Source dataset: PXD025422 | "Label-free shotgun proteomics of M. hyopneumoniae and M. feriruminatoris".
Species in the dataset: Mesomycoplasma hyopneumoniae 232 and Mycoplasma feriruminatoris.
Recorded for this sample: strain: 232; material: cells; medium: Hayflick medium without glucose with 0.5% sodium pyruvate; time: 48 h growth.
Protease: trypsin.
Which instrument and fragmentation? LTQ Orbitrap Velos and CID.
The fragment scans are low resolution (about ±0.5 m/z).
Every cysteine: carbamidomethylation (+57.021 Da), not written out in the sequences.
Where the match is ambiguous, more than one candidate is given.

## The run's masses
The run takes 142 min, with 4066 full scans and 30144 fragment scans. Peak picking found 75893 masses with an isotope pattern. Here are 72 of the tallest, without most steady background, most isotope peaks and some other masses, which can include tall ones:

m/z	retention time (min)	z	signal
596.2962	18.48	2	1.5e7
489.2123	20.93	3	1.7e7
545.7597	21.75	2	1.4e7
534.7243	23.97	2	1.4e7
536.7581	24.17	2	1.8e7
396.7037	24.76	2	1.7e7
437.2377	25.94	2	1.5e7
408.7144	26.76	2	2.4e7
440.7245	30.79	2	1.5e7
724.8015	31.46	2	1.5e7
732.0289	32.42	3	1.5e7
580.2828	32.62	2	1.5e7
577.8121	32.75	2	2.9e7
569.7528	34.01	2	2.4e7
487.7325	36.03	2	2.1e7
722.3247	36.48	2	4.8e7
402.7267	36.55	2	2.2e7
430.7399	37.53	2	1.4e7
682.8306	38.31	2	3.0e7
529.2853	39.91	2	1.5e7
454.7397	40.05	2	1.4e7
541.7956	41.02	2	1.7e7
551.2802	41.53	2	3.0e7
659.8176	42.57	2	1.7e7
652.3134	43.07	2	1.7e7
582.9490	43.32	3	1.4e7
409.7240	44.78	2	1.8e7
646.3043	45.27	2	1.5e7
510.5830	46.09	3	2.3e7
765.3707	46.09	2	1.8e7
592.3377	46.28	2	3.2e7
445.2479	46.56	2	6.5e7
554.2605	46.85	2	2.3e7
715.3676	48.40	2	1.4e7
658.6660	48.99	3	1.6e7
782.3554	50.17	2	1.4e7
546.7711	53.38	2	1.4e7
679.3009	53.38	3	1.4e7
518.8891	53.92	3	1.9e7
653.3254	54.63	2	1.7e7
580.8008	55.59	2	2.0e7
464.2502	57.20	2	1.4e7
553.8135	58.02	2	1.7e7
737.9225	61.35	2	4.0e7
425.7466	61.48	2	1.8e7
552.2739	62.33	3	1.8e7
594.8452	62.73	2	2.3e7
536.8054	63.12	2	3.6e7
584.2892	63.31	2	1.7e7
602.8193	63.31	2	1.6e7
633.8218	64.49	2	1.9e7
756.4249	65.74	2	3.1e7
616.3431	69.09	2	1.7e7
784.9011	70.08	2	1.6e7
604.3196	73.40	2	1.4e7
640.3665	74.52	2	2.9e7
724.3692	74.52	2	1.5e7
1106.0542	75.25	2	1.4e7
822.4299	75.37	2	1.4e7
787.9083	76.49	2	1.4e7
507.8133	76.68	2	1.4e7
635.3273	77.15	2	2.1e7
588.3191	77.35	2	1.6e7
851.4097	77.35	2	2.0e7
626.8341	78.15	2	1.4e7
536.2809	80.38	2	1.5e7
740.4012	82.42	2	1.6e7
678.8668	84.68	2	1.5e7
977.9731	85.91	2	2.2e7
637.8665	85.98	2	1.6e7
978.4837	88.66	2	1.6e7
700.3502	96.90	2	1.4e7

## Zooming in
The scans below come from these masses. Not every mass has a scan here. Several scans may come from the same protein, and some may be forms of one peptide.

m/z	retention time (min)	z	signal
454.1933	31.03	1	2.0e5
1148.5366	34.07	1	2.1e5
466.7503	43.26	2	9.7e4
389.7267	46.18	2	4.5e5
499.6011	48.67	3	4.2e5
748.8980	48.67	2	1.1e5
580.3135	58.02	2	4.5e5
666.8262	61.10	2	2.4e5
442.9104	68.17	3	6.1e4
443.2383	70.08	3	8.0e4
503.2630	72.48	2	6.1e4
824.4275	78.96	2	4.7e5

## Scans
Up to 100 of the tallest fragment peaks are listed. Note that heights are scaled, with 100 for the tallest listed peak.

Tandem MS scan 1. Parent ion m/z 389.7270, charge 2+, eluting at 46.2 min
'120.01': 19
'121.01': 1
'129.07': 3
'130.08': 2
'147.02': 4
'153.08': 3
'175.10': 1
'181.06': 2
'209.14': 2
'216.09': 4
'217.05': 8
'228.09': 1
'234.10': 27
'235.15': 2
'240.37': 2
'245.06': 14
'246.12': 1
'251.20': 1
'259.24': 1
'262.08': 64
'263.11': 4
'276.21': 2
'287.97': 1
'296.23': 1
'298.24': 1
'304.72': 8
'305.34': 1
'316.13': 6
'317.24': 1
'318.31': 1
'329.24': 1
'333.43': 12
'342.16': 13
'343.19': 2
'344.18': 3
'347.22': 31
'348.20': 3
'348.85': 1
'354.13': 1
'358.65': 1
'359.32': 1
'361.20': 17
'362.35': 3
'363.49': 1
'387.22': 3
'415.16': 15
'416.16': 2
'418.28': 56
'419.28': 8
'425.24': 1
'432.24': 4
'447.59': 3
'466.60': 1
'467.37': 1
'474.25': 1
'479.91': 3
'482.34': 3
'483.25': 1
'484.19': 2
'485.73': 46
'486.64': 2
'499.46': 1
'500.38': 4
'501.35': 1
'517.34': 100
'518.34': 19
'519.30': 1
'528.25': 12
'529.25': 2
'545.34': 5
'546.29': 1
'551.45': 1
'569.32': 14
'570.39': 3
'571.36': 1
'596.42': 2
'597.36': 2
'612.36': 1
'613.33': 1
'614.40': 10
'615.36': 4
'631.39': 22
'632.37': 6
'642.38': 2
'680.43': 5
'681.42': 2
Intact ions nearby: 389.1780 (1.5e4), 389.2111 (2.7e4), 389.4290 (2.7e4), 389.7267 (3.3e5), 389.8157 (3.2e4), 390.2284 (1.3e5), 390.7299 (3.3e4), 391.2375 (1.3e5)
Labelled peaks: 147.02 -> y1 +K, 347.22 -> y3 +IS, 418.28 -> y4 +A, 517.34 -> y5 +V, 631.39 -> y6 +N, 262.08 -> b2 +FN, 361.20 -> b3 +V, 432.24 -> b4 +A, 545.34 -> b5 +I, 632.37 -> b6 +S, 129.07 -> y1-H2O, 216.09 -> y2-H2O, 500.38 -> y5-NH3, 245.06 -> b2-NH3, 344.18 -> b3-NH3, 415.16 -> b4-NH3, 528.25 -> b5-NH3, 234.10 -> a2 or y2, 614.40 -> y6-NH3 or b6-H2O, 362.35 -> b3 iso1, 416.16 -> b4-NH3 iso1, 419.28 -> y4 iso1, 501.35 -> y5-NH3 iso1, 518.34 -> y5 iso1, 529.25 -> b5-NH3 iso1, 546.29 -> b5 iso1
Top hit: FNVAISK (0.99)

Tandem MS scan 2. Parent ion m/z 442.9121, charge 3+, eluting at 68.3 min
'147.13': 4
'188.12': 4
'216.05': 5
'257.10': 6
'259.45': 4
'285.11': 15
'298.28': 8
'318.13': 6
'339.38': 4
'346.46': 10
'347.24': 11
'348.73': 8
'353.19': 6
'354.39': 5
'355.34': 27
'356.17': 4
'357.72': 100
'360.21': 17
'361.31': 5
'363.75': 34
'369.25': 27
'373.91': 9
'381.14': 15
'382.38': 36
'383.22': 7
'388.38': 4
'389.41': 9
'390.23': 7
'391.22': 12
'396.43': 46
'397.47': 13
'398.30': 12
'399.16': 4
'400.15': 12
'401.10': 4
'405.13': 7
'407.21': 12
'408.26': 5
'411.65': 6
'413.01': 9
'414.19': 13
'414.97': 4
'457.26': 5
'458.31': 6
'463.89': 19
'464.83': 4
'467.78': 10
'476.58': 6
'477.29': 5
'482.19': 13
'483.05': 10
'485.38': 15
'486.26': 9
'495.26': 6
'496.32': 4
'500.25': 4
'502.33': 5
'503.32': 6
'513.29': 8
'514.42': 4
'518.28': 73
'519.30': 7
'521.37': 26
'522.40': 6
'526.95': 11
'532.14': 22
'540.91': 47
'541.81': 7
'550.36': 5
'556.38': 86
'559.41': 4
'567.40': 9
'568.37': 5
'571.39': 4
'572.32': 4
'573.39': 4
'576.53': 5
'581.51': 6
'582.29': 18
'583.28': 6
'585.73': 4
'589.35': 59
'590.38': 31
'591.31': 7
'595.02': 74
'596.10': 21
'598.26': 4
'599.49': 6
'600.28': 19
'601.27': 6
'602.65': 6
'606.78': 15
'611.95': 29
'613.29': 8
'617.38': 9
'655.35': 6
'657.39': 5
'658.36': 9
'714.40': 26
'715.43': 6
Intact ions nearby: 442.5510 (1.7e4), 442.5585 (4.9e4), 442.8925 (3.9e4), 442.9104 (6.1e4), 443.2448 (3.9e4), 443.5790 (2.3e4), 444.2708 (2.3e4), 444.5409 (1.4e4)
Labelled peaks: 147.13 -> y1 +K, 318.13 -> y3 +NG, 518.28 -> y5 +SI, 617.38 -> y6 +V, 714.40 -> y7 +P, 357.72 -> y7(2+), 556.38 -> y10(2+) +FHL, 606.78 -> y11(2+) +T, 216.05 -> b2 +NT, 613.29 -> b5 +FHL, 482.19 -> b4-H2O, 396.43 -> b7-H2O(2+), 414.19 -> y8(2+) or y4-NH3, 519.30 -> y5 iso1, 715.43 -> y7 iso1
Top hit: NTFHLPVSINGK (0.90)

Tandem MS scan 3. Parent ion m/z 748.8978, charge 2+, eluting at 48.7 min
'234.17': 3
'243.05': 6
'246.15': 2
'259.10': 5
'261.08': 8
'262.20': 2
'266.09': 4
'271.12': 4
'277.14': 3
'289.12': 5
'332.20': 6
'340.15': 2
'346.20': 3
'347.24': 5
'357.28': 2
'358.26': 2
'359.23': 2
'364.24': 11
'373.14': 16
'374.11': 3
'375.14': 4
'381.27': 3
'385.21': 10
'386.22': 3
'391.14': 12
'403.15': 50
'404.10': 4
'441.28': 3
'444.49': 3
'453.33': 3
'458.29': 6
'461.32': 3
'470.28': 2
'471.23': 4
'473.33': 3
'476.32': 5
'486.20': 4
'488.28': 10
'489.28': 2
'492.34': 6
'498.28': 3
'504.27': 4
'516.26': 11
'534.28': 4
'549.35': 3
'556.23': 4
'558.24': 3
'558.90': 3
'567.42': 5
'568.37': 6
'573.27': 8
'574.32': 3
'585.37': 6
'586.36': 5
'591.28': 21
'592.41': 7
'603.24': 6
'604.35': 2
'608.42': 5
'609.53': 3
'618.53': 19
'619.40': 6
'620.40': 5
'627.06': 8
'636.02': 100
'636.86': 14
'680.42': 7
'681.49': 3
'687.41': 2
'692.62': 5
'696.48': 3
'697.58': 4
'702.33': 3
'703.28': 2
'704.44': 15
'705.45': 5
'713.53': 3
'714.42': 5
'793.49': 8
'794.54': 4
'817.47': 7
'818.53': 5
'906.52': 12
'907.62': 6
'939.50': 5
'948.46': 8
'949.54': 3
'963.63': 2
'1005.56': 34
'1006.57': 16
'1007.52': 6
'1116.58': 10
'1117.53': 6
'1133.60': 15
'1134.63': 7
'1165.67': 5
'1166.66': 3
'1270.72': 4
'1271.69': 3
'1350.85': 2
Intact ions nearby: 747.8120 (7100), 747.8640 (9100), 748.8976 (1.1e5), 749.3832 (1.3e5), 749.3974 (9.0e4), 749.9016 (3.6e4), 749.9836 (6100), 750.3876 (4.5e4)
Labelled peaks: 332.20 -> y3 +GQK, 534.28 -> y5 +SD, 591.28 -> y6 +G, 704.44 -> y7 +L, 817.47 -> y8 +L, 948.46 -> y9 +M, 1005.56 -> y10 +G, 1133.60 -> y11 +Q, 1270.72 -> y12 +H, 636.02 -> y12(2+), 364.24 -> b3 +IIH, 492.34 -> b4 +Q, 549.35 -> b5 +G, 680.42 -> b6 +M, 793.49 -> b7 +L, 906.52 -> b8 +L, 963.63 -> b9 +G, 1165.67 -> b11 +SD, 1350.85 -> b13 +GQ, 516.26 -> y5-H2O, 573.27 -> y6-H2O, 1116.58 -> y11-NH3, 627.06 -> y12-H2O(2+), 346.20 -> b3-H2O, 592.41 -> y6 iso1, 681.49 -> b6 iso1, 705.45 -> y7 iso1, 794.54 -> b7 iso1, 907.62 -> b8 iso1, 949.54 -> y9 iso1, 1006.57 -> y10 iso1, 1117.53 -> y11-NH3 iso1, 1134.63 -> y11 iso1, 1166.66 -> b11 iso1, 1271.69 -> y12 iso1
Top hit: IIHQGMLLGSDGQK (0.99)

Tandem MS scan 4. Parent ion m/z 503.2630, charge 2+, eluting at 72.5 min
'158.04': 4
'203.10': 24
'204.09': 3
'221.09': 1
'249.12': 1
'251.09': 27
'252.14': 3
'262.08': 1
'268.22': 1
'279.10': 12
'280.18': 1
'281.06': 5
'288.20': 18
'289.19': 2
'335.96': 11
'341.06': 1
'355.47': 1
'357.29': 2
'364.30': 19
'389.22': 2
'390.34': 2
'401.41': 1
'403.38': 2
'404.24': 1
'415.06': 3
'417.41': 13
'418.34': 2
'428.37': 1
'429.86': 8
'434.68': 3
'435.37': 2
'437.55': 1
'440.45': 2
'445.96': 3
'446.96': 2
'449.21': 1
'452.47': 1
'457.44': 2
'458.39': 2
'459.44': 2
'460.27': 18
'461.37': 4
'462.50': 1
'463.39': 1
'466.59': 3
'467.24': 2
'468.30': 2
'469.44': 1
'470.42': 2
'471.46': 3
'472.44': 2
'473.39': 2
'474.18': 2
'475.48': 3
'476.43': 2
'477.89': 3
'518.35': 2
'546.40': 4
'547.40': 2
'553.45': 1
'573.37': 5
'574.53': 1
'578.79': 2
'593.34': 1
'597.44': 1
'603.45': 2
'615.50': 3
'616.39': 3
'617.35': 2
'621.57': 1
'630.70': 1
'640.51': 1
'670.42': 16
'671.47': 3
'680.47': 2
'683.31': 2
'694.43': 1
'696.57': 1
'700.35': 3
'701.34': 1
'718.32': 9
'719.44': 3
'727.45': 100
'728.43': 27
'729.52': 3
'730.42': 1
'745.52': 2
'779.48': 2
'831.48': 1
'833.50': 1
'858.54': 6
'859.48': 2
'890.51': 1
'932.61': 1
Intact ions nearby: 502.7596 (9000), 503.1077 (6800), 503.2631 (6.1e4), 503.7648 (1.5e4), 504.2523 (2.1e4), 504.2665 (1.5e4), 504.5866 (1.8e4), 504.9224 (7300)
Labelled peaks: 288.20 -> y2 +LR, 403.38 -> y3 +D, 460.27 -> y4 +G, 573.37 -> y5 +I, 670.42 -> y6 +P, 335.96 -> y6(2+), 727.45 -> y7 +G, 364.30 -> y7(2+), 858.54 -> y8 +M, 429.86 -> y8(2+), 279.10 -> b2 +FM, 546.40 -> b5 +GPI, 718.32 -> b7 +GD, 158.04 -> y1-NH3, 700.35 -> b7-H2O, 251.09 -> a2, 461.37 -> y4 iso1, 547.40 -> b5 iso1, 574.53 -> y5 iso1, 671.47 -> y6 iso1, 701.34 -> b7-H2O iso1, 719.44 -> b7 iso1, 728.43 -> y7 iso1, 859.48 -> y8 iso1
Top hit: FMGPIGDLR (0.99)

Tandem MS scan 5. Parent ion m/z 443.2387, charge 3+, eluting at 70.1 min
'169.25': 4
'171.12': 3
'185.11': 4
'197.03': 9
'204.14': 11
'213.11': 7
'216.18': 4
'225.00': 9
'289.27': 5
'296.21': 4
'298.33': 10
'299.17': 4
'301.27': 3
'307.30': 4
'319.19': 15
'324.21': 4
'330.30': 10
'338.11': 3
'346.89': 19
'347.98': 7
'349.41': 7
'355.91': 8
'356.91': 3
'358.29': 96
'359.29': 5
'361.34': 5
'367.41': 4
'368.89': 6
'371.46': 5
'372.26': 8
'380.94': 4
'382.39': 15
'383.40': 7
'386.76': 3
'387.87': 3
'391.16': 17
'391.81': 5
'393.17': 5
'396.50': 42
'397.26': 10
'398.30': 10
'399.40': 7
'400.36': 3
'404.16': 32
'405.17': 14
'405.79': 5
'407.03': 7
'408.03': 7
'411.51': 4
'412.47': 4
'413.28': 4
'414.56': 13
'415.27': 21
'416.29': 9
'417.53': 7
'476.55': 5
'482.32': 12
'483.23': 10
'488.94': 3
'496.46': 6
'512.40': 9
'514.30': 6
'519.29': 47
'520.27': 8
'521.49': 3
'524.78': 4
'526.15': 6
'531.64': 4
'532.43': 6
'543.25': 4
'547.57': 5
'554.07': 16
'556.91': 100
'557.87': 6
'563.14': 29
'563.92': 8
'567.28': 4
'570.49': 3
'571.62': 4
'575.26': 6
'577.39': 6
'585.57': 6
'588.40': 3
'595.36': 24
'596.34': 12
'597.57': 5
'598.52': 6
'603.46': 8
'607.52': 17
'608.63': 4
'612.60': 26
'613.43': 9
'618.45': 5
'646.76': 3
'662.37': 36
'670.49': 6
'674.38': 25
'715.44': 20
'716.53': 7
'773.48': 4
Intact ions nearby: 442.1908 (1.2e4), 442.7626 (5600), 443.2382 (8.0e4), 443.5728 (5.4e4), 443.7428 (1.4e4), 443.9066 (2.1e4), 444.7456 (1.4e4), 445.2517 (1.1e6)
Labelled peaks: 204.14 -> y2 +GK, 319.19 -> y3 +N(+0.98), 519.29 -> y5 +SI, 618.45 -> y6 +V, 715.44 -> y7 +P, 358.29 -> y7(2+), 556.91 -> y10(2+) +FHL, 607.52 -> y11(2+) +T, 216.18 -> b2 +NT, 563.14 -> b10(2+), 482.32 -> b4-H2O, 595.36 -> b5-H2O, 346.89 -> b6-H2O(2+), 396.50 -> b7-H2O(2+), 520.27 -> y5 iso1, 716.53 -> y7 iso1
Top hit: NTFHLPVSIN(+0.98)GK (0.99)

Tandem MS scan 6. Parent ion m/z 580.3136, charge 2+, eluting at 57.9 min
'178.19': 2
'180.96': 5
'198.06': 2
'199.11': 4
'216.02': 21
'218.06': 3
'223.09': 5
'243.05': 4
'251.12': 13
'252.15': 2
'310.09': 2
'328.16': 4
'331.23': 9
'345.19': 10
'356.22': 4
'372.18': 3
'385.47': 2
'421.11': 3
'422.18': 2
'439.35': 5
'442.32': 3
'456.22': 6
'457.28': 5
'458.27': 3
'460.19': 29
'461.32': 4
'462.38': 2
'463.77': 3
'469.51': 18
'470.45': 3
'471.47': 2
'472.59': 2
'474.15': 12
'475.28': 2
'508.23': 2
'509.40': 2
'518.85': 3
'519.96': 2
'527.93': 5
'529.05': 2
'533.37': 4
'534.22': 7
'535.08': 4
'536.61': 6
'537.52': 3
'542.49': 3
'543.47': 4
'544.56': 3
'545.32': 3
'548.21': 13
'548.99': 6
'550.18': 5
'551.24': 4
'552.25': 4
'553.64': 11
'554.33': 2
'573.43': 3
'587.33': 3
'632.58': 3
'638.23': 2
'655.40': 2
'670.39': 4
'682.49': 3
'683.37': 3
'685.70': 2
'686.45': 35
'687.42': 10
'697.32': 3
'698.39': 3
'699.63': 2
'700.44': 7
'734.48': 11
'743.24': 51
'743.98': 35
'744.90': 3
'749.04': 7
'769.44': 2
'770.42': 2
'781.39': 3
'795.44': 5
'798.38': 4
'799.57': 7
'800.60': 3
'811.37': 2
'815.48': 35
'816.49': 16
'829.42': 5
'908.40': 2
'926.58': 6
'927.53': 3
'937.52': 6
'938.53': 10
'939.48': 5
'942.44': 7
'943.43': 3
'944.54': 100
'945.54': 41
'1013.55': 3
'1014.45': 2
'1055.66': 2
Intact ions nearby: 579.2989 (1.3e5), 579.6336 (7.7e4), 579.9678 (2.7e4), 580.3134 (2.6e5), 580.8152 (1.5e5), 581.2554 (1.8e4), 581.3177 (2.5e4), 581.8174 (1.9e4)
Labelled peaks: 218.06 -> y2 +AK, 331.23 -> y3 +I, 460.19 -> y4 +E, 573.43 -> y5 +I, 686.45 -> y6 +I, 815.48 -> y7 +E, 944.54 -> y8 +E, 216.02 -> b2 +SQ, 345.19 -> b3 +E, 474.15 -> b4 +E, 587.33 -> b5 +I, 700.44 -> b6 +I, 829.42 -> b7 +E, 942.44 -> b8 +I, 1013.55 -> b9 +A, 926.58 -> y8-H2O, 198.06 -> b2-H2O, 199.11 -> b2-NH3, 328.16 -> b3-NH3, 456.22 -> b4-H2O, 811.37 -> b7-H2O, 461.32 -> y4 iso1, 475.28 -> b4 iso1, 687.42 -> y6 iso1, 816.49 -> y7 iso1, 943.43 -> b8 iso1, 945.54 -> y8 iso1, 1014.45 -> b9 iso1
Top hit: SQEEIIEIAK (0.99)

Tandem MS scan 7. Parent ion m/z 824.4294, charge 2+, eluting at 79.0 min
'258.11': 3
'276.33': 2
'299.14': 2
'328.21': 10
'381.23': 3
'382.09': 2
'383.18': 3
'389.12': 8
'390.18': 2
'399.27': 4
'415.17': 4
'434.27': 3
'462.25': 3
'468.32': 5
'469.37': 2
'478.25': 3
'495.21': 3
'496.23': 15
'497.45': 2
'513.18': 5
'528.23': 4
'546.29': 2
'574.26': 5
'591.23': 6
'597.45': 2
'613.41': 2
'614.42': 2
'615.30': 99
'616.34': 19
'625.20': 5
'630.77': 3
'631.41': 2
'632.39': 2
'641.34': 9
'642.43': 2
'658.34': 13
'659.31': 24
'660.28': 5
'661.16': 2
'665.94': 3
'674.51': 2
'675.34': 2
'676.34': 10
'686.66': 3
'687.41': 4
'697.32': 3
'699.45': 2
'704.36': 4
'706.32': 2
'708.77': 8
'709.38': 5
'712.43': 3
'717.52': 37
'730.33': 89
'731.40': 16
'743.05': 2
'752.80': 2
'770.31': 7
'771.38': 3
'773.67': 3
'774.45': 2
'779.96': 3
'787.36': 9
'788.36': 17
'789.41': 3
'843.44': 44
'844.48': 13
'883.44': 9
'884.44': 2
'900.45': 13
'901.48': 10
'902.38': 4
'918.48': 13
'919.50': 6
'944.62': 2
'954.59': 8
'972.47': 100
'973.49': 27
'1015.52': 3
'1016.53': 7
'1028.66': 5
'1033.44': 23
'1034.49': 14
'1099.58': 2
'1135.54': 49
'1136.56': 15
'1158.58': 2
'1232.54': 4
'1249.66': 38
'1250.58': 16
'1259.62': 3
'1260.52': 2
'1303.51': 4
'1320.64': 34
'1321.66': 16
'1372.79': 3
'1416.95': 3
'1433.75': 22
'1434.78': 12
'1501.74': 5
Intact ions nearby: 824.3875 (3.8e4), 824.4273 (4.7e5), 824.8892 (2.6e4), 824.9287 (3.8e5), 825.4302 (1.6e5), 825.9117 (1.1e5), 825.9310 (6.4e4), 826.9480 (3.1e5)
Labelled peaks: 389.12 -> y3 +LEK, 615.30 -> y5 +PE, 730.33 -> y6 +D, 843.44 -> y7 +I, 972.47 -> y8 +E, 1135.54 -> y9 +Y, 1249.66 -> y10 +N, 1320.64 -> y11 +A, 1433.75 -> y12 +L, 717.52 -> y12(2+), 328.21 -> b3 +TIL, 399.27 -> b4 +A, 676.34 -> b6 +NY, 918.48 -> b8 +EI, 1033.44 -> b9 +D, 1259.62 -> b11 +PE, 1372.79 -> b12 +L, 1501.74 -> b13 +E, 258.11 -> y2-H2O, 712.43 -> y6-H2O, 1232.54 -> y10-NH3, 1303.51 -> y11-NH3, 381.23 -> b4-H2O, 495.21 -> b5-H2O, 496.23 -> b5-NH3, 658.34 -> b6-H2O, 659.31 -> b6-NH3, 787.36 -> b7-H2O, 788.36 -> b7-NH3, 900.45 -> b8-H2O, 1015.52 -> b9-H2O, 1016.53 -> b9-NH3, 390.18 -> y3 iso1, 616.34 -> y5 iso1, 660.28 -> b6-NH3 iso1, 731.40 -> y6 iso1, 789.41 -> b7-NH3 iso1, 844.48 -> y7 iso1, 919.50 -> b8 iso1, 973.49 -> y8 iso1, 1034.49 -> b9 iso1, 1136.56 -> y9 iso1, 1250.58 -> y10 iso1, 1260.52 -> b11 iso1, 1321.66 -> y11 iso1, 1434.78 -> y12 iso1
Top hit: TILANYEIDPELEK (0.99)

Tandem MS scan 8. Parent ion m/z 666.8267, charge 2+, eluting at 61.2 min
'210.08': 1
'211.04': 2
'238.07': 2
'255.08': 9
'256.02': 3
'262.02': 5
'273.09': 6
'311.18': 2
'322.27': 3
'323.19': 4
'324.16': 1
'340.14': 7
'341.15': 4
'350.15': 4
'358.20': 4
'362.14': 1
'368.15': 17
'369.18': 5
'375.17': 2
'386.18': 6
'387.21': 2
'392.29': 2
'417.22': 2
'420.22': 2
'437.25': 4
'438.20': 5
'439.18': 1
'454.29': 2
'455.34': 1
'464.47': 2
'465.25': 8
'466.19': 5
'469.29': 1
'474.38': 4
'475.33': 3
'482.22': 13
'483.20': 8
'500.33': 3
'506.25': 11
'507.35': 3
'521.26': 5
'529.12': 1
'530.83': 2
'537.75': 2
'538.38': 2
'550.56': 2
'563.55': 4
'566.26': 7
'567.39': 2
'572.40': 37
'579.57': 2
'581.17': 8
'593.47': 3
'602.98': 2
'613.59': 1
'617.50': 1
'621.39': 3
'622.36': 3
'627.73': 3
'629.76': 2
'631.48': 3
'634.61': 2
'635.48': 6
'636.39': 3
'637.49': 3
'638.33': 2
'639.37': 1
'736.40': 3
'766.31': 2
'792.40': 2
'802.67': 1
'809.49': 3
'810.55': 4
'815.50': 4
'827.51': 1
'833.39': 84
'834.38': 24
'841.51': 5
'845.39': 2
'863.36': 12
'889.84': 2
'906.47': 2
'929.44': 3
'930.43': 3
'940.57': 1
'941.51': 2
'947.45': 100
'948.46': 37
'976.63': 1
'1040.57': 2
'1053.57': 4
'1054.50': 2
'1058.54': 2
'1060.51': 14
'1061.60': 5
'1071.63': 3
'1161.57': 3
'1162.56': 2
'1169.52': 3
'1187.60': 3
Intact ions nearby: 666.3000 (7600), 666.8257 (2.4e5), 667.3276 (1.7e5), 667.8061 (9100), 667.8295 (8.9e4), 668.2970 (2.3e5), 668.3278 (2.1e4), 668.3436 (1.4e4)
Labelled peaks: 262.02 -> y2 +DK, 375.17 -> y3 +I, 506.25 -> y4 +M, 736.40 -> y6 +TE, 833.39 -> y7 +P, 947.45 -> y8 +N, 1060.51 -> y9 +I, 1161.57 -> y10 +T, 581.17 -> y10(2+), 273.09 -> b3 +GNT, 386.18 -> b4 +I, 500.33 -> b5 +N, 1071.63 -> b10, 929.44 -> y8-H2O, 572.40 -> y10-H2O(2+), 255.08 -> b3-H2O, 368.15 -> b4-H2O, 482.22 -> b5-H2O, 1053.57 -> b10-H2O, 1169.52 -> b11-NH3, 387.21 -> b4 iso1, 507.35 -> y4 iso1, 834.38 -> y7 iso1, 948.46 -> y8 iso1, 1061.60 -> y9 iso1, 1162.56 -> y10 iso1
Top hit: GNTINPTEMIDK (0.99)

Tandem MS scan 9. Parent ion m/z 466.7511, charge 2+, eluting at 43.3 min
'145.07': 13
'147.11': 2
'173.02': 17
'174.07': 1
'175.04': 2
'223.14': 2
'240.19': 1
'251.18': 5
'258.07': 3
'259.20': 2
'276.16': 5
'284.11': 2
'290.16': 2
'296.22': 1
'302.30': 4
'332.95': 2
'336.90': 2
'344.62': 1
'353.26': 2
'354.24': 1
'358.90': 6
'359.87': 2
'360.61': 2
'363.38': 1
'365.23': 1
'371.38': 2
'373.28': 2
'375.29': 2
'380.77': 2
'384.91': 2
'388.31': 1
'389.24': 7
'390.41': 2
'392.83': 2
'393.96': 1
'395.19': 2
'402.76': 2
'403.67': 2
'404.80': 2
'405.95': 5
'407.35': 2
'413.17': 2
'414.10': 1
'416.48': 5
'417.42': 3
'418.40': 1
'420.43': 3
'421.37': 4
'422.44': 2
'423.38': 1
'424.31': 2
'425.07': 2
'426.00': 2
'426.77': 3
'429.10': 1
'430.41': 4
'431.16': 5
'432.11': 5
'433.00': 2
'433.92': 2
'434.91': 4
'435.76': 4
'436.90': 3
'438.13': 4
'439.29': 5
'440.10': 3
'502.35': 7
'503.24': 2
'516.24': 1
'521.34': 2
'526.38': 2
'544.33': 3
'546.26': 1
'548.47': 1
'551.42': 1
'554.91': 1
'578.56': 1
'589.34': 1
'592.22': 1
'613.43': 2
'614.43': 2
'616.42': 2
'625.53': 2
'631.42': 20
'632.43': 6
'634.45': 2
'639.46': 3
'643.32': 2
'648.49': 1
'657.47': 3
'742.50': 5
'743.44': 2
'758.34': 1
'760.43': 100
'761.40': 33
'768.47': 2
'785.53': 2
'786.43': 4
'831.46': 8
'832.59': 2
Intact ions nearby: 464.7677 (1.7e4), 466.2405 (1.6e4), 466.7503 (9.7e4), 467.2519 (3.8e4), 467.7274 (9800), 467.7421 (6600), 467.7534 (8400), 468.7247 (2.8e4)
Labelled peaks: 276.16 -> y2 +EK, 389.24 -> y3 +L, 502.35 -> y4 +L, 631.42 -> y5 +E, 760.43 -> y6 +E, 380.77 -> y6(2+), 831.46 -> y7 +A, 173.02 -> b2 +TA, 302.30 -> b3 +E, 431.16 -> b4 +E, 544.33 -> b5 +L, 657.47 -> b6 +L, 786.43 -> b7 +E, 258.07 -> y2-H2O, 742.50 -> y6-H2O, 768.47 -> b7-H2O, 145.07 -> a2, 390.41 -> y3 iso1, 503.24 -> y4 iso1, 632.43 -> y5 iso1, 761.40 -> y6 iso1, 832.59 -> y7 iso1
Top hit: TAEELLEK (0.99)

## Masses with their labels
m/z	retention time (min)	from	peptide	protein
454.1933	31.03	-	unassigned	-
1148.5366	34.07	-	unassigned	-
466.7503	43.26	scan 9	TAEELLEK	leuS
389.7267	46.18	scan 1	FNVAISK	leuS
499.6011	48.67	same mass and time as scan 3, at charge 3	IIHQGMLLGSDGQK	leuS
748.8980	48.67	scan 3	IIHQGMLLGSDGQK	leuS
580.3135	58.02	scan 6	SQEEIIEIAK	leuS
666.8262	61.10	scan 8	GNTINPTEMIDK	leuS
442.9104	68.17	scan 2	NTFHLPVSINGK	leuS
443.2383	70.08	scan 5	NTFHLPVSIN(+0.98)GK	leuS
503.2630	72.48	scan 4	FMGPIGDLR	leuS
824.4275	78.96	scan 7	TILANYEIDPELEK	leuS

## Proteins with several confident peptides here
- Scans 1, 2, 3, 4, 5, 6, 7, 8 and 9: 8 peptides of Leucine--tRNA ligase (leuS, Q5ZZP0, Mesomycoplasma hyopneumoniae). These scans cover residues 515-528, 534-545, 557-565, 585-598, 622-628, 662-669, 691-702 and 714-723 of its 755 residues.